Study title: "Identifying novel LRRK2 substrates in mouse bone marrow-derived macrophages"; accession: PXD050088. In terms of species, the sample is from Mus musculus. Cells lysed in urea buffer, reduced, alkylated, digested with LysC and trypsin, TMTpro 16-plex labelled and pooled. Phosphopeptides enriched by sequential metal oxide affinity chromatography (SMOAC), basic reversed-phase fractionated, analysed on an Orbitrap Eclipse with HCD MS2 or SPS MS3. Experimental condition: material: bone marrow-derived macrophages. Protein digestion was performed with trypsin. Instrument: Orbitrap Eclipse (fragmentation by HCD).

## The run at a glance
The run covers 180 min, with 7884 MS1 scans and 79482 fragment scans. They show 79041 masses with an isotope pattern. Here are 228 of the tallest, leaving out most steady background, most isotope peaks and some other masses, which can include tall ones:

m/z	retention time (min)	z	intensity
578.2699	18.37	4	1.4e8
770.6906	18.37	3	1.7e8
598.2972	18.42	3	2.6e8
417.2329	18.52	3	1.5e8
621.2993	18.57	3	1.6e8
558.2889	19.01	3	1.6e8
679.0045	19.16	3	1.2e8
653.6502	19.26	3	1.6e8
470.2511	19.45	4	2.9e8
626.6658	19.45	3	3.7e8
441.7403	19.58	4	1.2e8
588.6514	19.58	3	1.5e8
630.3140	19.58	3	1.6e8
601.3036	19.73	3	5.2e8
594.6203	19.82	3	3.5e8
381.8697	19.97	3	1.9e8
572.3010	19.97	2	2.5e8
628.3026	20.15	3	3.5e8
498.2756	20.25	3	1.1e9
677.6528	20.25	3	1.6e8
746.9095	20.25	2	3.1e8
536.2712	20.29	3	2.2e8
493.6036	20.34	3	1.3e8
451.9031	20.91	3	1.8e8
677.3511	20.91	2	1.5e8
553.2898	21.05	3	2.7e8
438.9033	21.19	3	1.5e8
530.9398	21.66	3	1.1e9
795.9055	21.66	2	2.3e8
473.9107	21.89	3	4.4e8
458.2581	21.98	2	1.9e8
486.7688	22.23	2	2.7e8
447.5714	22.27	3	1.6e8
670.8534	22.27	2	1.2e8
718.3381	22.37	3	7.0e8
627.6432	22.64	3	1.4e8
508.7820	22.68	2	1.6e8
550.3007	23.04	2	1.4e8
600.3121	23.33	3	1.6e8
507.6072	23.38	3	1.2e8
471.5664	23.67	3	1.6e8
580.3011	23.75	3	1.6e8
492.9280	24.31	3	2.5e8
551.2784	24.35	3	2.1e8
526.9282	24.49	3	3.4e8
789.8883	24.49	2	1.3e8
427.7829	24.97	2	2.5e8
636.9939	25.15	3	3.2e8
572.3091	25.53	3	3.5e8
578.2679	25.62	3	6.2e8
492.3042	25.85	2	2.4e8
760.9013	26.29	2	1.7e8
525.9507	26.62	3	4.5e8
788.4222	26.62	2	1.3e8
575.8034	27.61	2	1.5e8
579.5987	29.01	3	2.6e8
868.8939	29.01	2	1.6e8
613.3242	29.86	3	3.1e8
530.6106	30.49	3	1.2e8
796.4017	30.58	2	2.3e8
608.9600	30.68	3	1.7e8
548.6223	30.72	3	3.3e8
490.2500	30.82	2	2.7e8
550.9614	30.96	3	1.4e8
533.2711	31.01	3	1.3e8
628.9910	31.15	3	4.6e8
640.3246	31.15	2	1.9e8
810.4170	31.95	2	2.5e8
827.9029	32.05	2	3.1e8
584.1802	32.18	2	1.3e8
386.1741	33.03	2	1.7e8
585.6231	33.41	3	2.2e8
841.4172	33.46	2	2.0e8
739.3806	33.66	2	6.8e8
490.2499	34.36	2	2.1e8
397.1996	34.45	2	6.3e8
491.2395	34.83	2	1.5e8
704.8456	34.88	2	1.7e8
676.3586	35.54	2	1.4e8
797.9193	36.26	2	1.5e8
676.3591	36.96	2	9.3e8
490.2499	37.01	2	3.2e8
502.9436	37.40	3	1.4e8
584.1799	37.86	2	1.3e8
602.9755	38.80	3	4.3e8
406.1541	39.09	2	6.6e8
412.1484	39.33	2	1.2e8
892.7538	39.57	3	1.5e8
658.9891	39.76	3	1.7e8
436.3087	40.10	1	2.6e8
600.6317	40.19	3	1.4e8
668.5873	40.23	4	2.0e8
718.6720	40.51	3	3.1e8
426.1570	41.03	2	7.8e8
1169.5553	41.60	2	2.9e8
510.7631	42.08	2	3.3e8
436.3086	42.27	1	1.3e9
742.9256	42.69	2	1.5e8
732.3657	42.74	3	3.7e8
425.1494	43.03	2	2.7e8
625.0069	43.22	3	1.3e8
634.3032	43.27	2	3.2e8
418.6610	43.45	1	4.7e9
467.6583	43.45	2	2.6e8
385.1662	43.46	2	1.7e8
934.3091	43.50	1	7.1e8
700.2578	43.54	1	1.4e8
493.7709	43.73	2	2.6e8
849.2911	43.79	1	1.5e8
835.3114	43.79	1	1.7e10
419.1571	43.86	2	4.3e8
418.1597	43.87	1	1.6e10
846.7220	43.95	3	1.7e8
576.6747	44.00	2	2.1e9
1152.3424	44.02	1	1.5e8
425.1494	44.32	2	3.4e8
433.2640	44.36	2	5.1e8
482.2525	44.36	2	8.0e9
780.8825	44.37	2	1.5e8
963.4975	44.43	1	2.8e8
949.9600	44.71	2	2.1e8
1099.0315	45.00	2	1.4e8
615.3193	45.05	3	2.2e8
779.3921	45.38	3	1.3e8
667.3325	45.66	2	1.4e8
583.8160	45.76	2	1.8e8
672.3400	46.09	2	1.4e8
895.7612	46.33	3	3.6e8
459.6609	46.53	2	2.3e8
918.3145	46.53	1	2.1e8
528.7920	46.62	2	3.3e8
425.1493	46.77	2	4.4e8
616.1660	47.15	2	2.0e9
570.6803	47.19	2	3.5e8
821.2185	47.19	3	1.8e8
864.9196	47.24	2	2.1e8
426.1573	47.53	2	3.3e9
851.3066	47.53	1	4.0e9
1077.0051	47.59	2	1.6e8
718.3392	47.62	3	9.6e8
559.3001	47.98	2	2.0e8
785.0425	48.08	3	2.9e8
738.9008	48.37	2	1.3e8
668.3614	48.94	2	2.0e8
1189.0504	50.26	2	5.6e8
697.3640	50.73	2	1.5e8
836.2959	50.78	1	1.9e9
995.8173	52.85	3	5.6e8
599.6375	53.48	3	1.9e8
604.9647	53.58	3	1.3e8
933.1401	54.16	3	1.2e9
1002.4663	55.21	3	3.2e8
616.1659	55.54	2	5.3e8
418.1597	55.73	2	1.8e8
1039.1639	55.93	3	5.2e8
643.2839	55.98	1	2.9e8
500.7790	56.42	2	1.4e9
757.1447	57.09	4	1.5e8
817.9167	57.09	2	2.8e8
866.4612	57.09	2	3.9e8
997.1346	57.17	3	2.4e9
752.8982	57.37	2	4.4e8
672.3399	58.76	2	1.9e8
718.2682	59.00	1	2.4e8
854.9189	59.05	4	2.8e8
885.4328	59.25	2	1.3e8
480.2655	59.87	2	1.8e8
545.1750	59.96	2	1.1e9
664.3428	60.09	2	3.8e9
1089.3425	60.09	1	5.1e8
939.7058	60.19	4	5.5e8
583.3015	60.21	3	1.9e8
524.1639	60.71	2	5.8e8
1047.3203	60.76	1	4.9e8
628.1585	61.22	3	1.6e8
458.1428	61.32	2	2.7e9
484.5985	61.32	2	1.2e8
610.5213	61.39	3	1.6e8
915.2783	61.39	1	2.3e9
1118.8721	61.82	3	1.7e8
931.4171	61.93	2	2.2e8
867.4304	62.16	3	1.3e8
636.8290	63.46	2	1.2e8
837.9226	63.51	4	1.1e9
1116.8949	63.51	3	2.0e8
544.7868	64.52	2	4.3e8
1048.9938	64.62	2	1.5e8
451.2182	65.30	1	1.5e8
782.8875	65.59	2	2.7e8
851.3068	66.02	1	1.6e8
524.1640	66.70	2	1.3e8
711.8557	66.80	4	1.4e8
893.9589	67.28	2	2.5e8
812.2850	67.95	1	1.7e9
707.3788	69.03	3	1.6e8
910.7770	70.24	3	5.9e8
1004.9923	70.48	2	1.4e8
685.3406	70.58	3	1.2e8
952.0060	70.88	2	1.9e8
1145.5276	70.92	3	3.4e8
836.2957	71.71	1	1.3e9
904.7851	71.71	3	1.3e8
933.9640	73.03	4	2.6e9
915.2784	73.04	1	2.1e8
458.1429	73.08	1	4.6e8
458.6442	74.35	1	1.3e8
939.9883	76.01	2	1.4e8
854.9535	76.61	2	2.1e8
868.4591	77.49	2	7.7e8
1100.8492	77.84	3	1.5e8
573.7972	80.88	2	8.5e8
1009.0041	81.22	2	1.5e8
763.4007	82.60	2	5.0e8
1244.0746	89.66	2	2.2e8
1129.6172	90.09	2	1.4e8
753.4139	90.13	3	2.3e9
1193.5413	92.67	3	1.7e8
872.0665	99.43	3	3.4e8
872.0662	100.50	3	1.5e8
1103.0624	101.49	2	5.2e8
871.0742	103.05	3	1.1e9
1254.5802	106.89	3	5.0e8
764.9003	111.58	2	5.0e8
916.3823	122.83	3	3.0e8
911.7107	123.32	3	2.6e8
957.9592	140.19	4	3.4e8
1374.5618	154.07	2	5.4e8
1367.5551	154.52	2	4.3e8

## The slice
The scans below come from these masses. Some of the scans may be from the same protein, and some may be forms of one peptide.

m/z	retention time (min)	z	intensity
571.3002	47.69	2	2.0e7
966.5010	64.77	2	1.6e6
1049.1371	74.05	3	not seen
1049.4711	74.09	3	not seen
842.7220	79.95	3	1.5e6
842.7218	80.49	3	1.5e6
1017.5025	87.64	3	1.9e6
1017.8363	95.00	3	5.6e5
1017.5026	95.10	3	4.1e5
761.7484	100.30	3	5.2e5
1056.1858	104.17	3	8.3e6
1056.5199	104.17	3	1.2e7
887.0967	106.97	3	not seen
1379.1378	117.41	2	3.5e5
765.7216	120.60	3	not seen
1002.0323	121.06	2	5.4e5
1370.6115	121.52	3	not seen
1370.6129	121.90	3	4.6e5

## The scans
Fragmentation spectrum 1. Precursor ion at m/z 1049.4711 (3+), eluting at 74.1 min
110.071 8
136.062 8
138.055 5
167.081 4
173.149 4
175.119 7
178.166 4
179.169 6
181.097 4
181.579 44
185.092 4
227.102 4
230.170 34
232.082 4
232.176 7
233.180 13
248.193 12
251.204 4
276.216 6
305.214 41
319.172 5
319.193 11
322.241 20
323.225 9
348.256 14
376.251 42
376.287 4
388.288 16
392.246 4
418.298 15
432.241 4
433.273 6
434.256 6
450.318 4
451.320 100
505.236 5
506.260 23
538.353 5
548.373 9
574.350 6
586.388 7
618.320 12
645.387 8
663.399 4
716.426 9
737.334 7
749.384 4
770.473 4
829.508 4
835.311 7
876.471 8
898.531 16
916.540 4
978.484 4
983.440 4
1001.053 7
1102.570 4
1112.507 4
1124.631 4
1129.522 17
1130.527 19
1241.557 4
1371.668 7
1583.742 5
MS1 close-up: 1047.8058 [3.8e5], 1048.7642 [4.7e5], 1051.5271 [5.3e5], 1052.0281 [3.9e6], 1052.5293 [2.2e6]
Peak identities: 175.119 -> y1, 319.172 -> y3, 505.236 -> y5, 618.320 -> y6, 1129.522 -> y11, 376.251 -> b1, 348.256 -> a1, 305.214 -> intact tag, 1130.527 -> y11 isotope
Peptide: [TMTpro]-AK[TMTpro]S[Phospho]TC[Carbamidomethyl]S[Phospho]C[Carbamidomethyl]PDLQPNGQDLGESGR picked at isotope +1
ID confidence: 0.40
Alternative assignments: [TMTpro]-AK[TMTpro]ST[Phospho]C[Carbamidomethyl]S[Phospho]C[Carbamidomethyl]PDLQPNGQDLGESGR picked at isotope +1 (0.25); [TMTpro]-AK[TMTpro]S[Phospho]T[Phospho]C[Carbamidomethyl]SC[Carbamidomethyl]PDLQPNGQDLGESGR picked at isotope +1 (0.15)
Same sequence; the site is what is uncertain.

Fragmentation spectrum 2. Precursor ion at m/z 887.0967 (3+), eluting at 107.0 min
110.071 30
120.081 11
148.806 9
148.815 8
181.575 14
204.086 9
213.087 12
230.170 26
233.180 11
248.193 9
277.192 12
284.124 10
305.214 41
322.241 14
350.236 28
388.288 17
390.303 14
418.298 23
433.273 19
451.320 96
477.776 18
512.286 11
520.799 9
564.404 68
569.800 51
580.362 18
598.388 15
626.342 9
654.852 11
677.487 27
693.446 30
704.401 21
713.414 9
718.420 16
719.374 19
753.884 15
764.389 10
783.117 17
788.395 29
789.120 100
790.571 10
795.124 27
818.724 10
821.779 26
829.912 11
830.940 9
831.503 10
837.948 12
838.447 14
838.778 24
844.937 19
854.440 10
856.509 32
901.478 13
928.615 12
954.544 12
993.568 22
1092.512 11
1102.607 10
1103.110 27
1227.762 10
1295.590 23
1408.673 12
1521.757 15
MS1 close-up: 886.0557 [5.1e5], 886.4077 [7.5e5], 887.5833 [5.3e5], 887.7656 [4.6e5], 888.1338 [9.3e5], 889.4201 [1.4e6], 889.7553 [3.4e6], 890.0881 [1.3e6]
Peak identities: 451.320 -> y1, 564.404 -> y2, 677.487 -> y3, 790.571 -> y4, 433.273 -> b1, 704.401 -> b3, 954.544 -> b5, 477.776 -> b5++, 512.286 -> b6-H3PO4++, 569.800 -> b7-H3PO4++, 626.342 -> b8-H3PO4++, 654.852 -> b9-H3PO4++, 719.374 -> b10-H3PO4++, 854.440 -> prec-H3PO4+++, 110.071 -> immonium H, 305.214 -> intact tag
Peptide: [TMTpro]-QRDLHS[Phospho]DLGES[Phospho]S[Phospho]LILK[TMTpro]
ID confidence: 0.99
Alternative assignments: none in contention

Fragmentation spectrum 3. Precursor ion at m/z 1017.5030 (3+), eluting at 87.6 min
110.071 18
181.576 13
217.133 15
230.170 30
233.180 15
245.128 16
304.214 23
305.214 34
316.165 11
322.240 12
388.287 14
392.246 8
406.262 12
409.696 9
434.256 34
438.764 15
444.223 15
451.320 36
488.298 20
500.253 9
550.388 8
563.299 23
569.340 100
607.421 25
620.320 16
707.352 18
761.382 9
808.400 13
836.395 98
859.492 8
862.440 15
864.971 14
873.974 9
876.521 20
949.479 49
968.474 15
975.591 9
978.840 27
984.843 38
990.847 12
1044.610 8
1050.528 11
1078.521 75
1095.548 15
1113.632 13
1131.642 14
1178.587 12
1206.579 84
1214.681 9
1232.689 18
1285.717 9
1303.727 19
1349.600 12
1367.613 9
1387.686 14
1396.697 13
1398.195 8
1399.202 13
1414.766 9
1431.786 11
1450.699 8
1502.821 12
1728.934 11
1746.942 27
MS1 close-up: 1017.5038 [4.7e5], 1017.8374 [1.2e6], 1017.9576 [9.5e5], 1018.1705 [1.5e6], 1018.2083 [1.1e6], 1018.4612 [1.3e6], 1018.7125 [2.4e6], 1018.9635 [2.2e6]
Peak identities: 451.320 -> y1, 607.421 -> y2, 304.214 -> y2++, 876.521 -> y5, 438.764 -> y5++, 975.591 -> y6, 488.298 -> y6++, 434.256 -> b1, 563.299 -> b2, 620.320 -> b3, 707.352 -> b4, 836.395 -> b5, 949.479 -> b6, 1078.521 -> b7, 1206.579 -> b8, 1450.699 -> b10, 859.492 -> y5-NH3, 1044.610 -> y7-H3PO4, 1131.642 -> y8-H3PO4, 1232.689 -> y9-H3PO4, 1303.727 -> y10-H3PO4, 1431.786 -> y11-H3PO4, 1502.821 -> y12-H3PO4, 1746.942 -> y14-H3PO4, 873.974 -> y14-H3PO4++, 406.262 -> a1, 808.400 -> a5, 1050.528 -> a7, 1178.587 -> a8, 984.843 -> prec-H3PO4+++, 217.133 -> internal PF-CO, 245.128 -> internal PF, 316.165 -> internal PFA, 444.223 -> internal QPFA, 305.214 -> intact tag
Peptide: [TMTpro]-EEGSELEQPFAQATSS[Phospho]VGPDRK[TMTpro]
ID confidence: 0.90
Alternative assignments: [TMTpro]-EEGSELEQPFAQATS[Phospho]SVGPDRK[TMTpro] (0.05)
Same sequence; the site is what is uncertain.

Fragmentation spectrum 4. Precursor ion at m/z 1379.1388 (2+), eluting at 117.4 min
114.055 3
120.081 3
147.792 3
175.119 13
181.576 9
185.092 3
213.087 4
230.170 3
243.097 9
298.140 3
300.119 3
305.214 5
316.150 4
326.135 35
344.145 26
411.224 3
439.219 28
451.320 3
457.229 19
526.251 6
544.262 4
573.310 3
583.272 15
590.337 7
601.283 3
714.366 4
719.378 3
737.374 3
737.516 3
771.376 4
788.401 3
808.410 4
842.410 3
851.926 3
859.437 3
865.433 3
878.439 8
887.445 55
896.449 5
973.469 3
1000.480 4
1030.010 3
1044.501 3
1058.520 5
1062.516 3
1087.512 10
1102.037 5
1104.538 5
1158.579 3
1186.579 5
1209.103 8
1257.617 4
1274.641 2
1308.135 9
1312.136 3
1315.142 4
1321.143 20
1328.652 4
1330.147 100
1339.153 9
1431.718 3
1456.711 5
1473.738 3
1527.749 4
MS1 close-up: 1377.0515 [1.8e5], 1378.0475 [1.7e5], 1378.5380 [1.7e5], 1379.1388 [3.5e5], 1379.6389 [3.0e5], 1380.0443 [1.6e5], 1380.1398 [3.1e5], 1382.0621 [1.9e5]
Peak identities: 175.119 -> y1, 590.337 -> y5, 719.378 -> y6, 114.055 -> b1, 243.097 -> b2, 344.145 -> b3, 457.229 -> b4, 544.262 -> b5, 601.283 -> b6, 714.366 -> b7, 573.310 -> y5-NH3, 788.401 -> y7-H3PO4, 859.437 -> y8-H3PO4, 1104.538 -> y11-H3PO4, 1274.641 -> y13-H3PO4, 1473.738 -> y16-H3PO4, 737.374 -> y16-H3PO4++, 808.410 -> y18-H3PO4++, 851.926 -> y19-H3PO4++, 887.445 -> y20-H3PO4++, 973.469 -> y22-H3PO4++, 1030.010 -> y23-H3PO4++, 1058.520 -> y24-H3PO4++, 1102.037 -> y25-H3PO4++, 1158.579 -> y26-H3PO4++, 1209.103 -> y27-H3PO4++, 326.135 -> b3-H2O, 439.219 -> b4-H2O, 526.251 -> b5-H2O, 583.272 -> b6-H2O, 316.150 -> a3, 1330.147 -> prec-H3PO4++
Peptide: [Acetyl]-AETLSGLGDASAAGAAAVSSAAS[Phospho]ETGTRR
ID confidence: 0.80
Alternative assignments: [Acetyl]-AETLSGLGDASAAGAAAVS[Phospho]SAASETGTRR (0.10); [Acetyl]-AETLSGLGDASAAGAAAVSS[Phospho]AASETGTRR (0.10)
Same sequence; the site is what is uncertain.

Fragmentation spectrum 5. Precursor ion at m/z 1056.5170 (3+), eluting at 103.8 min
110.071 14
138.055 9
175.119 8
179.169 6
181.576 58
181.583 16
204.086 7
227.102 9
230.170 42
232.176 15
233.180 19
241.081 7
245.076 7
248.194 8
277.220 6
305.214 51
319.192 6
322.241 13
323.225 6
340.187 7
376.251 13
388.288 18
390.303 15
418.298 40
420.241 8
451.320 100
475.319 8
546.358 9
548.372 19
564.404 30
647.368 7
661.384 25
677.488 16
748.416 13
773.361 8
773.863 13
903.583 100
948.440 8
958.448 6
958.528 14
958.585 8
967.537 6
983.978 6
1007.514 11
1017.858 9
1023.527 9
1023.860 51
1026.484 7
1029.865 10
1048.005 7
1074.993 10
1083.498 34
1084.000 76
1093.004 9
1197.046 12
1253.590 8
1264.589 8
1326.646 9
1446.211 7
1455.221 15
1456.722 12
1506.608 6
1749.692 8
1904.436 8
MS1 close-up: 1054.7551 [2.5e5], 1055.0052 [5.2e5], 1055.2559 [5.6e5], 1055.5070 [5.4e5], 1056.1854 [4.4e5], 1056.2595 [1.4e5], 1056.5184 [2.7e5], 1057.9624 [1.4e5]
Peak identities: 451.320 -> y1, 564.404 -> y2, 677.488 -> y3, 903.583 -> y5, 1253.590 -> y19++, 418.298 -> b1, 475.319 -> b2, 546.358 -> b3, 661.384 -> b4, 1264.589 -> b9, 773.863 -> b12-H3PO4++, 1083.498 -> b18-H3PO4++, 390.303 -> a1, 1023.527 -> prec-H3PO4+++, 340.187 -> internal PEI, 305.214 -> intact tag, 1023.860 -> prec-H3PO4+++ isotope, 1084.000 -> b18-H3PO4++ isotope
Peptide: [TMTpro]-LGADESEEEGRS[Phospho]FSNVGDPEIIK[TMTpro] picked at isotope +1
ID confidence: 0.50
Alternative assignments: [TMTpro]-LGADES[Phospho]EEEGRSFSNVGDPEIIK[TMTpro] picked at isotope +1 (0.30); [TMTpro]-LGADESEEEGRSFS[Phospho]N[Deamidated]VGDPEIIK[TMTpro] (0.10); [TMTpro]-LGADESEEEGRSFS[Phospho]NVGDPEIIK[TMTpro] picked at isotope +1 (0.05)

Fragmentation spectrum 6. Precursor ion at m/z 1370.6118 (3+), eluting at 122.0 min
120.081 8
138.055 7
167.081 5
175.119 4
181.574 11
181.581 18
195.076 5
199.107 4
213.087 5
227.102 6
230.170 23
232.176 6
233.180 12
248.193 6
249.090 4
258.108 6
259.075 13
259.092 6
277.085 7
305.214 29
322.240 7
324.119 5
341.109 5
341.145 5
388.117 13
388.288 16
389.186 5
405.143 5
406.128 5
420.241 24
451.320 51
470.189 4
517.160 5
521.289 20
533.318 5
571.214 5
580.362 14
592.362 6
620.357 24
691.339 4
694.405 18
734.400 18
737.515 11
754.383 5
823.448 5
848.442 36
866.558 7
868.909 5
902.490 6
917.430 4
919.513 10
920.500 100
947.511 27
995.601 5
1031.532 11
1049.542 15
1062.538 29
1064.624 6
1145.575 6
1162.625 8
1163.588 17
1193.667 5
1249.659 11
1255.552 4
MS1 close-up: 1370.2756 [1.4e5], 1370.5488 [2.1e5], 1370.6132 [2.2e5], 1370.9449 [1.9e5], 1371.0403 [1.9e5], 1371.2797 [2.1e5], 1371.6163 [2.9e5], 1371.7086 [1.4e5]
Peak identities: 451.320 -> y1, 580.362 -> y2, 694.405 -> y3, 823.448 -> y4, 920.500 -> y5, 1049.542 -> y6, 1162.625 -> y7, 1249.659 -> y8, 420.241 -> b1, 521.289 -> b2, 620.357 -> b3, 734.400 -> b4, 848.442 -> b5, 947.511 -> b6, 1062.538 -> b7, 1163.588 -> b8, 902.490 -> y5-H2O, 1031.532 -> y6-H2O, 1145.575 -> b8-H2O, 592.362 -> a3, 919.513 -> a6, 199.107 -> internal EP-CO, 227.102 -> internal EP, 249.090 -> internal TM[Oxidation], 258.108 -> internal QE, 259.075 -> internal EM[Oxidation]-H2O, 259.092 -> internal EE, 277.085 -> internal EM[Oxidation], 341.145 -> internal PEN, 388.117 -> internal EM[Oxidation]E-H2O, 389.186 -> internal M[Oxidation]LQ, 405.143 -> internal QEM[Oxidation], 406.128 -> internal EM[Oxidation]E, 470.189 -> internal EPEN, 120.081 -> immonium F, 305.214 -> intact tag
Peptide: [TMTpro]-DTVNNVDTSS[Phospho]SDFTM[Oxidation]LQEM[Oxidation]EEASLEPENEK[TMTpro]
ID confidence: 0.35
Alternative assignments: [TMTpro]-DTVNNVDTSSS[Phospho]DFTM[Oxidation]LQEM[Oxidation]EEASLEPENEK[TMTpro] (0.25); [TMTpro]-DTVNNVDTS[Phospho]SSDFTM[Oxidation]LQEM[Oxidation]EEASLEPENEK[TMTpro] (0.25); [TMTpro]-DTVNNVDTSSSDFT[Phospho]M[Oxidation]LQEM[Oxidation]EEASLEPENEK[TMTpro] (0.10)
Same sequence; the site is what is uncertain.

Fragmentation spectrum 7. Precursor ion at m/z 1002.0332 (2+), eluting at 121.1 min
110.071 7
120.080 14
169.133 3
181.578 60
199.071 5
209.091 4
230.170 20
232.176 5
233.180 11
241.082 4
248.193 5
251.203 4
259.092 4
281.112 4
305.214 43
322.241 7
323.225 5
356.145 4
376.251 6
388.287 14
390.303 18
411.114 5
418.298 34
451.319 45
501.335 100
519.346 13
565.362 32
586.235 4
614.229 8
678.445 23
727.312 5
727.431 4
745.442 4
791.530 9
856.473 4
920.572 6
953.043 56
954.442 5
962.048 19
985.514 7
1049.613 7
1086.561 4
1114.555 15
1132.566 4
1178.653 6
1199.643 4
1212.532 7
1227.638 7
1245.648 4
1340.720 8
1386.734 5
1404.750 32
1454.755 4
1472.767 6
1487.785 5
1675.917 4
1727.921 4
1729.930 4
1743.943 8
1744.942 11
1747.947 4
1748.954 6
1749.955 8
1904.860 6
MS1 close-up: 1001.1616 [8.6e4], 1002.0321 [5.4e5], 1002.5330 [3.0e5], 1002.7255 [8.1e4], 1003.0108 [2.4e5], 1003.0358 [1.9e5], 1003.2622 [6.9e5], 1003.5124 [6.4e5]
Peak identities: 451.319 -> y1, 565.362 -> y2, 678.445 -> y3, 791.530 -> y4, 920.572 -> y5, 1049.613 -> y6, 1178.653 -> y7, 1404.750 -> y9, 418.298 -> b1, 954.442 -> b5, 1212.532 -> b7, 1386.734 -> y9-H2O, 1487.785 -> y10-H3PO4, 501.335 -> b2-H3PO4, 727.431 -> b4-H3PO4, 856.473 -> b5-H3PO4, 985.514 -> b6-H3PO4, 1114.555 -> b7-H3PO4, 1227.638 -> b8-H3PO4, 1340.720 -> b9-H3PO4, 1454.755 -> b10-H3PO4, 390.303 -> a1, 953.043 -> prec-H3PO4++, 241.082 -> internal EE-H2O, 259.092 -> internal EE, 356.145 -> internal PEE, 614.229 -> internal PEEEE, 727.312 -> internal PEEEEI, 305.214 -> intact tag
Peptide: [TMTpro]-LT[Phospho]PEEEEILNK[TMTpro]
ID confidence: 0.99
Alternative assignments: none in contention

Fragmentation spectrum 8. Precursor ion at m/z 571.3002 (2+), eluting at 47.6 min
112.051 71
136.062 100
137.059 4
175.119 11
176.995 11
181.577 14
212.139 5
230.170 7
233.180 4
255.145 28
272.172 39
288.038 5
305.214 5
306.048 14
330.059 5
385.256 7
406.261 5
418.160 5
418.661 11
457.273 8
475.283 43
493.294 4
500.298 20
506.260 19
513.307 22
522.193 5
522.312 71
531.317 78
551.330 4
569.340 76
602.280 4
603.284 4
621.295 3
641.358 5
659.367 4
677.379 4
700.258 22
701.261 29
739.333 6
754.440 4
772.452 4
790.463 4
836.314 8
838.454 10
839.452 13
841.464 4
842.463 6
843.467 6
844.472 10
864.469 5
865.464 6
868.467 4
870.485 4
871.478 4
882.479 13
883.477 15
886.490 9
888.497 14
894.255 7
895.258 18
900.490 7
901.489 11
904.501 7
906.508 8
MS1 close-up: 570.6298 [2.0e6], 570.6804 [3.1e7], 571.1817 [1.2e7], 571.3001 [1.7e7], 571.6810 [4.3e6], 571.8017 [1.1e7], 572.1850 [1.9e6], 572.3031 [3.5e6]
Peak identities: 175.119 -> y1, 272.172 -> y2, 385.256 -> y3, 569.340 -> y5, 406.261 -> b1, 255.145 -> y2-NH3, 551.330 -> y5-H2O, 475.283 -> b2-H3PO4, 659.367 -> b4-H3PO4, 739.333 -> b4-H2O, 772.452 -> b5-H3PO4, 522.312 -> prec-H3PO4++, 305.214 -> intact tag
Peptide: [TMTpro]-TS[Phospho]PSLPR
ID confidence: 0.99
Alternative assignments: none in contention

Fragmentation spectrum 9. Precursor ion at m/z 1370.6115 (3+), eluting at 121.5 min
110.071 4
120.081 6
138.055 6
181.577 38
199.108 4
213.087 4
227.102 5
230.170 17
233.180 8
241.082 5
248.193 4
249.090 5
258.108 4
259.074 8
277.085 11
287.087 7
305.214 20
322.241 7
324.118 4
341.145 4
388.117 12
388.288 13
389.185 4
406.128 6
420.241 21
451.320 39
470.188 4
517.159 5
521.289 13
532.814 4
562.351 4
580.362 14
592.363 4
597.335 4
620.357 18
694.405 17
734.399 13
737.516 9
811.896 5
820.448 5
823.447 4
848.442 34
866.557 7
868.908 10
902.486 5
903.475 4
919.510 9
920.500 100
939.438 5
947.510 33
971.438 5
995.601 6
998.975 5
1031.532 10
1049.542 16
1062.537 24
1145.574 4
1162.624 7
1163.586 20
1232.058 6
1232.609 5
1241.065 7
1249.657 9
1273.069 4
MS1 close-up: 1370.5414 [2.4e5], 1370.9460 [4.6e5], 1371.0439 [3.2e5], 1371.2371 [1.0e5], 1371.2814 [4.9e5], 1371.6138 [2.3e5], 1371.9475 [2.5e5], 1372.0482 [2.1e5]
Peak identities: 451.320 -> y1, 580.362 -> y2, 694.405 -> y3, 823.447 -> y4, 920.500 -> y5, 1049.542 -> y6, 1162.624 -> y7, 1249.657 -> y8, 420.241 -> b1, 521.289 -> b2, 620.357 -> b3, 734.399 -> b4, 848.442 -> b5, 947.510 -> b6, 1062.537 -> b7, 1163.586 -> b8, 562.351 -> y2-H2O, 902.486 -> y5-H2O, 903.475 -> y5-NH3, 1031.532 -> y6-H2O, 1145.574 -> b8-H2O, 1232.609 -> b9-H3PO4, 592.363 -> a3, 820.448 -> a5, 919.510 -> a6, 199.108 -> internal EP-CO, 227.102 -> internal EP, 249.090 -> internal TM[Oxidation], 258.108 -> internal QE, 259.074 -> internal EM[Oxidation]-H2O, 277.085 -> internal EM[Oxidation], 341.145 -> internal PEN, 388.117 -> internal EM[Oxidation]E-H2O, 389.185 -> internal M[Oxidation]LQ, 406.128 -> internal EM[Oxidation]E, 470.188 -> internal EPEN, 120.081 -> immonium F, 305.214 -> intact tag
Peptide: [TMTpro]-DTVNNVDTS[Phospho]SSDFTM[Oxidation]LQEM[Oxidation]EEASLEPENEK[TMTpro]
ID confidence: 0.30
Alternative assignments: [TMTpro]-DTVNNVDTSS[Phospho]SDFTM[Oxidation]LQEM[Oxidation]EEASLEPENEK[TMTpro] (0.30); [TMTpro]-DTVNNVDTSSS[Phospho]DFTM[Oxidation]LQEM[Oxidation]EEASLEPENEK[TMTpro] (0.25); [TMTpro]-DTVNNVDTSSSDFT[Phospho]M[Oxidation]LQEM[Oxidation]EEASLEPENEK[TMTpro] (0.10)
Same sequence; the site is what is uncertain.

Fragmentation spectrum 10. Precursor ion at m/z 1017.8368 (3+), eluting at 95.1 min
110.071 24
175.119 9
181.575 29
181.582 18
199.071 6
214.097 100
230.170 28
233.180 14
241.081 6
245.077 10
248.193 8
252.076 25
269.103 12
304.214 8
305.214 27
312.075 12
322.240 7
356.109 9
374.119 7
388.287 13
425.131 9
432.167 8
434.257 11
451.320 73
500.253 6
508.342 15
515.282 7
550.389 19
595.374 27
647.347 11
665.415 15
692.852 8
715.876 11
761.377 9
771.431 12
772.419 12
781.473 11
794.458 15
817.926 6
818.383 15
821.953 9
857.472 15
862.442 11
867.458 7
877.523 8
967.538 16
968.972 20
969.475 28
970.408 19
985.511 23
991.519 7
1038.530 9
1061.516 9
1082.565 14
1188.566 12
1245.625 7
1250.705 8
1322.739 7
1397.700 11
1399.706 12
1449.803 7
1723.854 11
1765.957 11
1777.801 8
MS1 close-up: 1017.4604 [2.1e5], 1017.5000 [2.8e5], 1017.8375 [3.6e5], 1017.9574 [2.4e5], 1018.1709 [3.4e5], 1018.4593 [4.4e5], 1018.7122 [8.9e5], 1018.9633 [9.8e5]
Peak identities: 451.320 -> y1, 304.214 -> y2++, 1250.705 -> y9, 1449.803 -> y11, 434.257 -> b1, 818.383 -> b5-H3PO4, 1188.566 -> b8-H3PO4, 305.214 -> intact tag
Peptide: [TMTpro]-EEGS[Phospho]ELEQPFAQATSSVGPDRK[TMTpro] picked at isotope +1
ID confidence: 0.90
Alternative assignments: none in contention

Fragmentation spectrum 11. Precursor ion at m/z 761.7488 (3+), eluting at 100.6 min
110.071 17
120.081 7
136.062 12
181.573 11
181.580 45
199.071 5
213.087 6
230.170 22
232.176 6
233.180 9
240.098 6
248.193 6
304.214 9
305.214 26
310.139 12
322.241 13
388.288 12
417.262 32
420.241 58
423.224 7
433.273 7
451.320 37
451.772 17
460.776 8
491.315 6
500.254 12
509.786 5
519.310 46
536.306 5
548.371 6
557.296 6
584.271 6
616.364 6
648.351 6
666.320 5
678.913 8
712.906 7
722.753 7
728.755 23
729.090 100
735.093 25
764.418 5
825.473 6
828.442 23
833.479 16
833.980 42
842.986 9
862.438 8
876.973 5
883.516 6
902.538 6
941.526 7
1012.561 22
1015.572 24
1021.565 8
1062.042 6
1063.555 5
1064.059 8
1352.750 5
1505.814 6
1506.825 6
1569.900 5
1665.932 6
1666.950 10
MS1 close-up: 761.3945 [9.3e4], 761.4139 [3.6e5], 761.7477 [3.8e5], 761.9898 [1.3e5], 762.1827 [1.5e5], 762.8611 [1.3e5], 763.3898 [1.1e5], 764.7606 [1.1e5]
Peak identities: -
Peptide: no confident match

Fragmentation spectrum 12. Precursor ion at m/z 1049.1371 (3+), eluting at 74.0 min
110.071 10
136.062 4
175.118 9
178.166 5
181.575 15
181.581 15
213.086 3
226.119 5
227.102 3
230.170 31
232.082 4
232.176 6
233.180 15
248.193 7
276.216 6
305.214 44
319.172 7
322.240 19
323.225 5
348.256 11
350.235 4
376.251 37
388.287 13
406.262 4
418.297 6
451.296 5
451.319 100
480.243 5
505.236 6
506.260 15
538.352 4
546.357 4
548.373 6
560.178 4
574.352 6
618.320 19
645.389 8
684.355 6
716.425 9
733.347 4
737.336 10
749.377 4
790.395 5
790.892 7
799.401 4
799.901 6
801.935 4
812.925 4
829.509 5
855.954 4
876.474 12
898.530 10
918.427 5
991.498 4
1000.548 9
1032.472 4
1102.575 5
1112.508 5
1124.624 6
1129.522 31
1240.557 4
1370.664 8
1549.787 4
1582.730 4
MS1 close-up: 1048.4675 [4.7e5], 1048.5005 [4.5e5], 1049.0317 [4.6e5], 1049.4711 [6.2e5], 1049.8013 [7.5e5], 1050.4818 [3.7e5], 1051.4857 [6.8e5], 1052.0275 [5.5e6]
Peak identities: 175.118 -> y1, 319.172 -> y3, 505.236 -> y5, 618.320 -> y6, 733.347 -> y7, 918.427 -> y9, 1032.472 -> y10, 1129.522 -> y11, 1370.664 -> y13, 376.251 -> b1, 1240.557 -> y12-NH3, 348.256 -> a1, 305.214 -> intact tag
Peptide: [TMTpro]-AK[TMTpro]S[Phospho]TC[Carbamidomethyl]S[Phospho]C[Carbamidomethyl]PDLQPNGQDLGESGR
ID confidence: 0.50
Alternative assignments: [TMTpro]-AK[TMTpro]ST[Phospho]C[Carbamidomethyl]S[Phospho]C[Carbamidomethyl]PDLQPNGQDLGESGR (0.30); [TMTpro]-AK[TMTpro]S[Phospho]T[Phospho]C[Carbamidomethyl]SC[Carbamidomethyl]PDLQPNGQDLGESGR (0.20)
Same sequence; the site is what is uncertain.

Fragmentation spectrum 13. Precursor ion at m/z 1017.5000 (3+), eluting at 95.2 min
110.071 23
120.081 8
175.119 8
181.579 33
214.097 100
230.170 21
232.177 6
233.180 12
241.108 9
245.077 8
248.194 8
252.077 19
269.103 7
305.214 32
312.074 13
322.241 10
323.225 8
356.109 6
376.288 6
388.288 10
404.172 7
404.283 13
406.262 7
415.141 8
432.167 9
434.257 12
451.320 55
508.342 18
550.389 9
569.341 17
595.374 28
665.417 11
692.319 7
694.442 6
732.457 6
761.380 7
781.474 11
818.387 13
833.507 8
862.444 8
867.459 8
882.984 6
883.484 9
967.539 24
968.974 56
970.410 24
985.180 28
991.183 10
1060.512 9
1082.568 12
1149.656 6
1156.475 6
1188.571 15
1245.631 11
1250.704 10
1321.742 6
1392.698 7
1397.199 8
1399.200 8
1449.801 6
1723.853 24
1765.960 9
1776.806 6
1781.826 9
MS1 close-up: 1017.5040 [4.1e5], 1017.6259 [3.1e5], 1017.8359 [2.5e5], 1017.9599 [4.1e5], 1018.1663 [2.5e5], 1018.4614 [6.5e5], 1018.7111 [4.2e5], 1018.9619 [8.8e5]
Peak identities: 451.320 -> y1, 1149.656 -> y8, 1250.704 -> y9, 1321.742 -> y10, 1449.801 -> y11, 882.984 -> y14++, 434.257 -> b1, 818.387 -> b5-H3PO4, 1060.512 -> b7-H3PO4, 1188.571 -> b8-H3PO4, 406.262 -> a1, 120.081 -> immonium F, 305.214 -> intact tag, 883.484 -> y14++ isotope
Peptide: [TMTpro]-EEGS[Phospho]ELEQPFAQATSSVGPDRK[TMTpro]
ID confidence: 0.90
Alternative assignments: none in contention

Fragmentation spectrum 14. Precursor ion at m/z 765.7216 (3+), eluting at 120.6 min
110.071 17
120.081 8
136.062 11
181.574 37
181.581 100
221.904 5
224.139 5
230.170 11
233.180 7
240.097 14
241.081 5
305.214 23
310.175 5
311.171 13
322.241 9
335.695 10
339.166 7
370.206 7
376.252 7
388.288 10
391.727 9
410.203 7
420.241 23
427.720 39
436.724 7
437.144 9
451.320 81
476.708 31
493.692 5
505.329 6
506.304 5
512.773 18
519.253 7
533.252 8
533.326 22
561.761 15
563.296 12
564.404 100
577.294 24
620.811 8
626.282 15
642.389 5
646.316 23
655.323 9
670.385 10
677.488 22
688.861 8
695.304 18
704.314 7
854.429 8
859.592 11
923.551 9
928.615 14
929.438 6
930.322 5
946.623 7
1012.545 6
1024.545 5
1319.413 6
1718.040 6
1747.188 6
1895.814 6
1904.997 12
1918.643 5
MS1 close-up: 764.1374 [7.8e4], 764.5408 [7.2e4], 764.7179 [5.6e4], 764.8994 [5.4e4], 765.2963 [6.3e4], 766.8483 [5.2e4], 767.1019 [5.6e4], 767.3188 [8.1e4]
Relative to scan 2, the neutral mass is about 364.13 Da lighter. Shared peaks include that scan's y1, y2 and y3.
Peak identities: 451.320 -> y1, 564.404 -> y2, 677.488 -> y3, 420.241 -> b1, 533.326 -> b2, 670.385 -> b3, 335.695 -> b3++, 476.708 -> b5++, 533.252 -> b6++, 561.761 -> b7++, 626.282 -> b8++, 859.592 -> y5-H3PO4, 946.623 -> y6-H3PO4, 370.206 -> b4-H3PO4++, 854.429 -> b5-H3PO4, 427.720 -> b5-H3PO4++, 1024.545 -> b7-H3PO4, 512.773 -> b7-H3PO4++, 577.294 -> b8-H3PO4++, 620.811 -> b9-H3PO4++, 704.314 -> b10-H3PO4++, 505.329 -> a2, 642.389 -> a3, 110.071 -> immonium H, 305.214 -> intact tag
Peptide: [TMTpro]-DLHS[Phospho]DLGESS[Phospho]LILK[TMTpro]
ID confidence: 0.95
Alternative assignments: none in contention

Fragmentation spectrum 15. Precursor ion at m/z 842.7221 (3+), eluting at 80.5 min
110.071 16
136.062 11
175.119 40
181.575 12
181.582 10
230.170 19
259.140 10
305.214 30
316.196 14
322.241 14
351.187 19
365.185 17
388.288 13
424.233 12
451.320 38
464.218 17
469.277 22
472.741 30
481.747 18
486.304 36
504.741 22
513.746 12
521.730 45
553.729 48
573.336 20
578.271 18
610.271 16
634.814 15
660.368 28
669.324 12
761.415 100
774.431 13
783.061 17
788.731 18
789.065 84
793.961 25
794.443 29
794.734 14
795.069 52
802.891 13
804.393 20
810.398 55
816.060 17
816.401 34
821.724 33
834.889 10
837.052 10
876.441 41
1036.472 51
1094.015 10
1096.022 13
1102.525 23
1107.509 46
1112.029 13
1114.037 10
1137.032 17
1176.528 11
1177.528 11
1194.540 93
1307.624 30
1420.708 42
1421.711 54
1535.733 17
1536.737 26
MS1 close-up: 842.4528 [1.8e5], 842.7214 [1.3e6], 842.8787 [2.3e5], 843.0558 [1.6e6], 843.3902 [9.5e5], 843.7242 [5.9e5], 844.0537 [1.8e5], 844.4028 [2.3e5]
Peak identities: 175.119 -> y1, 486.304 -> y4, 573.336 -> y5, 660.368 -> y6, 761.415 -> y7, 876.441 -> y8, 1036.472 -> y9, 1107.509 -> y10, 1194.540 -> y11, 1307.624 -> y12, 1420.708 -> y13, 1535.733 -> y14, 365.185 -> b3++, 553.729 -> b6++, 610.271 -> b7++, 1176.528 -> b18++, 259.140 -> y2-NH3, 469.277 -> y4-NH3, 316.196 -> b3-H3PO4++, 504.741 -> b6-H3PO4++, 837.052 -> prec-NH3+++, 305.214 -> intact tag, 1421.711 -> y13 isotope, 1536.737 -> y14 isotope
Peptide: [TMTpro]-TRS[Phospho]M[Oxidation]DDLLSAC[Carbamidomethyl]DTSSPLTR
ID confidence: 0.60
Alternative assignments: [TMTpro]-T[Phospho]RSM[Oxidation]DDLLSAC[Carbamidomethyl]DTSSPLTR (0.40)
Same sequence; the site is what is uncertain.

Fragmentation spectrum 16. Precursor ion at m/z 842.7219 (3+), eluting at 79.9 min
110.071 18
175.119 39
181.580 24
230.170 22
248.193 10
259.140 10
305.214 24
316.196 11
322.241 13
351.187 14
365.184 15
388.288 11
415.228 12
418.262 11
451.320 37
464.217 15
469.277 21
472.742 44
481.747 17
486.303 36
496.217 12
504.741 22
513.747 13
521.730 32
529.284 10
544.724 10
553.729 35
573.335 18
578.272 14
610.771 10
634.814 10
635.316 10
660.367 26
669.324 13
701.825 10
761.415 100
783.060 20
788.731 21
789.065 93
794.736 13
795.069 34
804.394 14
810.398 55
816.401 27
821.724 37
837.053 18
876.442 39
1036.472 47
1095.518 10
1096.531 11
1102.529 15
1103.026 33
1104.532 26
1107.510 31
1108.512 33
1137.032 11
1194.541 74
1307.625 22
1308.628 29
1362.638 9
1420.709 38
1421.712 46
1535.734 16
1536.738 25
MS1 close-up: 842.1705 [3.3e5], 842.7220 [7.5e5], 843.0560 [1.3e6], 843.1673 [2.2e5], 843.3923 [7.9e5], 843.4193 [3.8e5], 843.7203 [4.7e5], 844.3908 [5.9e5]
Peak identities: 175.119 -> y1, 486.303 -> y4, 573.335 -> y5, 660.367 -> y6, 761.415 -> y7, 876.442 -> y8, 1036.472 -> y9, 1107.510 -> y10, 1194.541 -> y11, 1307.625 -> y12, 1420.709 -> y13, 1535.734 -> y14, 365.184 -> b3++, 496.217 -> b5++, 553.729 -> b6++, 259.140 -> y2-NH3, 469.277 -> y4-NH3, 316.196 -> b3-H3PO4++, 504.741 -> b6-H3PO4++, 544.724 -> b6-H2O++, 837.053 -> prec-NH3+++, 305.214 -> intact tag, 1108.512 -> y10 isotope, 1308.628 -> y12 isotope, 1421.712 -> y13 isotope, 1536.738 -> y14 isotope
Peptide: [TMTpro]-T[Phospho]RSM[Oxidation]DDLLSAC[Carbamidomethyl]DTSSPLTR
ID confidence: 0.50
Alternative assignments: [TMTpro]-TRS[Phospho]M[Oxidation]DDLLSAC[Carbamidomethyl]DTSSPLTR (0.45)
Same sequence; the site is what is uncertain.

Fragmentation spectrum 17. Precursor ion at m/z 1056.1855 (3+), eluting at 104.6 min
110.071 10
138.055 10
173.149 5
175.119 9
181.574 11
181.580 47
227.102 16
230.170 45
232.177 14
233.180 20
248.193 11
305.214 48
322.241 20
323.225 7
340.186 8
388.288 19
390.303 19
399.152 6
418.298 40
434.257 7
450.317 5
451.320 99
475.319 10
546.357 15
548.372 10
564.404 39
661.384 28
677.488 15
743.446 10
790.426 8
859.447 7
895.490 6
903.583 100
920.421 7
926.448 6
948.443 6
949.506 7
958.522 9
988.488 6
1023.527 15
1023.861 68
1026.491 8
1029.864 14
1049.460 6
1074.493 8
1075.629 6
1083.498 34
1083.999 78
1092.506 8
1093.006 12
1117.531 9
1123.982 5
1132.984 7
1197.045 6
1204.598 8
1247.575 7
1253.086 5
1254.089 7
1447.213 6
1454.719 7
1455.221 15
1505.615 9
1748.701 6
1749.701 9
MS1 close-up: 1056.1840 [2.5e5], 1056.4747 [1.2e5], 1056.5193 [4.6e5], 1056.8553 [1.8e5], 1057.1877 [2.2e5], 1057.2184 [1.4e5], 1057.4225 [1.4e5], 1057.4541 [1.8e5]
Peak identities: 451.320 -> y1, 564.404 -> y2, 677.488 -> y3, 903.583 -> y5, 1075.629 -> y7, 418.298 -> b1, 475.319 -> b2, 546.357 -> b3, 661.384 -> b4, 790.426 -> b5, 1204.598 -> y19-H3PO4++, 859.447 -> b6-H3PO4, 988.488 -> b7-H3PO4, 1117.531 -> b8-H3PO4, 1083.498 -> b18-H3PO4++, 1123.982 -> b18-NH3++, 1253.086 -> b21-H3PO4++, 390.303 -> a1, 1023.527 -> prec-H3PO4+++, 227.102 -> internal PE, 340.186 -> internal PEI, 399.152 -> internal GDPE, 305.214 -> intact tag, 1083.999 -> b18-H3PO4++ isotope
Peptide: [TMTpro]-LGADES[Phospho]EEEGRSFSNVGDPEIIK[TMTpro]
ID confidence: 0.95
Alternative assignments: none in contention

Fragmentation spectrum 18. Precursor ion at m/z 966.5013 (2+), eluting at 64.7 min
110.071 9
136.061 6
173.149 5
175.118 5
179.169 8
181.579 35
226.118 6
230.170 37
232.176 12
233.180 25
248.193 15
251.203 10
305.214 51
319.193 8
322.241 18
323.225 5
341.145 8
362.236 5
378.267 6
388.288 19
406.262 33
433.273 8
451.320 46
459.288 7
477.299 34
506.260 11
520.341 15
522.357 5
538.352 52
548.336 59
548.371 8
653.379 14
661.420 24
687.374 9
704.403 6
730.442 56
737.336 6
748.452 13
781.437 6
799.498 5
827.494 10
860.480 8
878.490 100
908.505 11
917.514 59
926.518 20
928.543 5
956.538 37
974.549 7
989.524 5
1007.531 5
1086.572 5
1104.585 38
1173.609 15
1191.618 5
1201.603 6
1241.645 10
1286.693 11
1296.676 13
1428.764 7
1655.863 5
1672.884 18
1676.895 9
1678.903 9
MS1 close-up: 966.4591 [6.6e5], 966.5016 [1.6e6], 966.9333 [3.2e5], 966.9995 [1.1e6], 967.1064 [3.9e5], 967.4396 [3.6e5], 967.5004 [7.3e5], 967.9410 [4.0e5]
Peak identities: 451.320 -> y1, 538.352 -> y2, 653.379 -> y3, 781.437 -> y4, 878.490 -> y5, 1007.531 -> y6, 1104.585 -> y7, 406.262 -> b1, 477.299 -> b2, 548.336 -> b3, 661.420 -> b4, 860.480 -> y5-H2O, 989.524 -> y6-H2O, 1086.572 -> y7-H2O, 1173.609 -> y8-H3PO4, 1286.693 -> y9-H3PO4, 1428.764 -> y11-H3PO4, 459.288 -> b2-H2O, 730.442 -> b5-H3PO4, 827.494 -> b6-H3PO4, 956.538 -> b7-H3PO4, 1296.676 -> b10-H3PO4, 378.267 -> a1, 520.341 -> a3, 917.514 -> prec-H3PO4++, 226.118 -> internal PQ, 341.145 -> internal PQD, 305.214 -> intact tag
Peptide: [TMTpro]-TAALS[Phospho]PEPQDSK[TMTpro]
ID confidence: 0.99
Alternative assignments: none in contention

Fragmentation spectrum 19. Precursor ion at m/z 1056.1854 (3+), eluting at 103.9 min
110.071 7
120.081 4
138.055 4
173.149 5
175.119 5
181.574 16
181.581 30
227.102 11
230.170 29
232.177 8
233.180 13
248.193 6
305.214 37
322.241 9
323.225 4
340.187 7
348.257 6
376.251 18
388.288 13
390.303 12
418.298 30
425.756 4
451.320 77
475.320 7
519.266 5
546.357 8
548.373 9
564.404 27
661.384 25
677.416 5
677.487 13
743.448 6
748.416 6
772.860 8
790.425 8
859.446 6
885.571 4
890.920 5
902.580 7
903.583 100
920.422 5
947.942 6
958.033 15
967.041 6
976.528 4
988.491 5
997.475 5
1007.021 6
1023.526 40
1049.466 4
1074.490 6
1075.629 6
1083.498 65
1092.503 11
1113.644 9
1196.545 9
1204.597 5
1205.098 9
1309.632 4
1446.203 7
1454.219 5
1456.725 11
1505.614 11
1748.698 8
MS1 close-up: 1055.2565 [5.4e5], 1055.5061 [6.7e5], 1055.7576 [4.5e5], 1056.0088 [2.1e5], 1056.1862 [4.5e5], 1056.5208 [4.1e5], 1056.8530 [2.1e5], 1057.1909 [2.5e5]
The same precursor as scan 17. The peaks in common include scan 17's b3, b4, b5, y1, y2, y3, y5 and y7.
Peak identities: 451.320 -> y1, 564.404 -> y2, 677.487 -> y3, 903.583 -> y5, 1075.629 -> y7, 976.528 -> y15++, 418.298 -> b1, 475.320 -> b2, 546.357 -> b3, 661.384 -> b4, 790.425 -> b5, 885.571 -> y5-H2O, 1204.597 -> y19-H3PO4++, 859.446 -> b6-H3PO4, 988.491 -> b7-H3PO4, 890.920 -> b14-H3PO4++, 947.942 -> b15-H3PO4++, 997.475 -> b16-H3PO4++, 1083.498 -> b18-H3PO4++, 1196.545 -> b20-H3PO4++, 1309.632 -> b22-H3PO4++, 390.303 -> a1, 1023.526 -> prec-H3PO4+++, 227.102 -> internal PE, 340.187 -> internal PEI, 120.081 -> immonium F, 305.214 -> intact tag, 1205.098 -> y19-H3PO4++ isotope
Peptide: [TMTpro]-LGADES[Phospho]EEEGRSFSNVGDPEIIK[TMTpro]
ID confidence: 0.90
Alternative assignments: none in contention

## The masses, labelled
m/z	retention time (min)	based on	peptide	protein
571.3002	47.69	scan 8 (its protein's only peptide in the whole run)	[TMTpro]-TS[Phospho]PSLPR	Integral membrane protein GPR137B (Q8C7F6) (rests on one peptide)
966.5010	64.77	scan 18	[TMTpro]-TAALS[Phospho]PEPQDSK[TMTpro]	Safb (or a close relative)
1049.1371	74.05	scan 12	[TMTpro]-AK[TMTpro]S[Phospho]TC[Carbamidomethyl]S[Phospho]C[Carbamidomethyl]PDLQPNGQDLGESGR (site uncertain)	Nrdc
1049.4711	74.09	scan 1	[TMTpro]-AK[TMTpro]S[Phospho]TC[Carbamidomethyl]S[Phospho]C[Carbamidomethyl]PDLQPNGQDLGESGR picked at isotope +1 (site uncertain)	Nrdc
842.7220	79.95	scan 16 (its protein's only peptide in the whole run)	[TMTpro]-T[Phospho]RSM[Oxidation]DDLLSAC[Carbamidomethyl]DTSSPLTR (site uncertain)	Mtmr4 (rests on one peptide)
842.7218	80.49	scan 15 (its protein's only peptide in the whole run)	[TMTpro]-TRS[Phospho]M[Oxidation]DDLLSAC[Carbamidomethyl]DTSSPLTR (site uncertain)	Mtmr4 (rests on one peptide)
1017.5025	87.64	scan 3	[TMTpro]-EEGSELEQPFAQATSS[Phospho]VGPDRK[TMTpro] (site uncertain)	Safb (or a close relative)
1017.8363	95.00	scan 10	[TMTpro]-EEGS[Phospho]ELEQPFAQATSSVGPDRK[TMTpro] picked at isotope +1	Safb (or a close relative)
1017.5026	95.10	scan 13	[TMTpro]-EEGS[Phospho]ELEQPFAQATSSVGPDRK[TMTpro]	Safb (or a close relative)
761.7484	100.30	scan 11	unassigned	-
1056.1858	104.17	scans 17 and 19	[TMTpro]-LGADES[Phospho]EEEGRSFSNVGDPEIIK[TMTpro]	Nrdc
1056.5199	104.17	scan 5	[TMTpro]-LGADESEEEGRS[Phospho]FSNVGDPEIIK[TMTpro] picked at isotope +1 (modification uncertain)	Nrdc
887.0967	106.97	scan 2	[TMTpro]-QRDLHS[Phospho]DLGES[Phospho]S[Phospho]LILK[TMTpro]	Acvrl1
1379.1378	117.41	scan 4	[Acetyl]-AETLSGLGDASAAGAAAVSSAAS[Phospho]ETGTRR (site uncertain)	Safb
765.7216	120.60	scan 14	[TMTpro]-DLHS[Phospho]DLGESS[Phospho]LILK[TMTpro]	Acvrl1
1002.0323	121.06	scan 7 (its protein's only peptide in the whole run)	[TMTpro]-LT[Phospho]PEEEEILNK[TMTpro]	Rps8 (rests on one peptide)
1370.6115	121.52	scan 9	[TMTpro]-DTVNNVDTS[Phospho]SSDFTM[Oxidation]LQEM[Oxidation]EEASLEPENEK[TMTpro] (site uncertain)	Safb
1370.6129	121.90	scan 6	[TMTpro]-DTVNNVDTSS[Phospho]SDFTM[Oxidation]LQEM[Oxidation]EEASLEPENEK[TMTpro] (site uncertain)	Safb

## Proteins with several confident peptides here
- Scans 1, 5, 12, 17 and 19: 2 peptides of Nardilysin (Nrdc, Q8BHG1). These scans cover residues 55-76 and 80-102 of its 1161 residues.
- Scans 2 and 14: 2 peptides of Activin receptor type-1-like (Acvrl1, Q61288). These scans cover residues 149-164 of its 502 residues.
- Scans 3, 4, 6, 9, 10, 13 and 18: 4 peptides of Scaffold attachment factor B1 (Safb, D3YXK2). These scans cover residues 2-30, 187-216, 232-253 and 362-373 of its 937 residues. 2 of the peptides could also come from a close relative.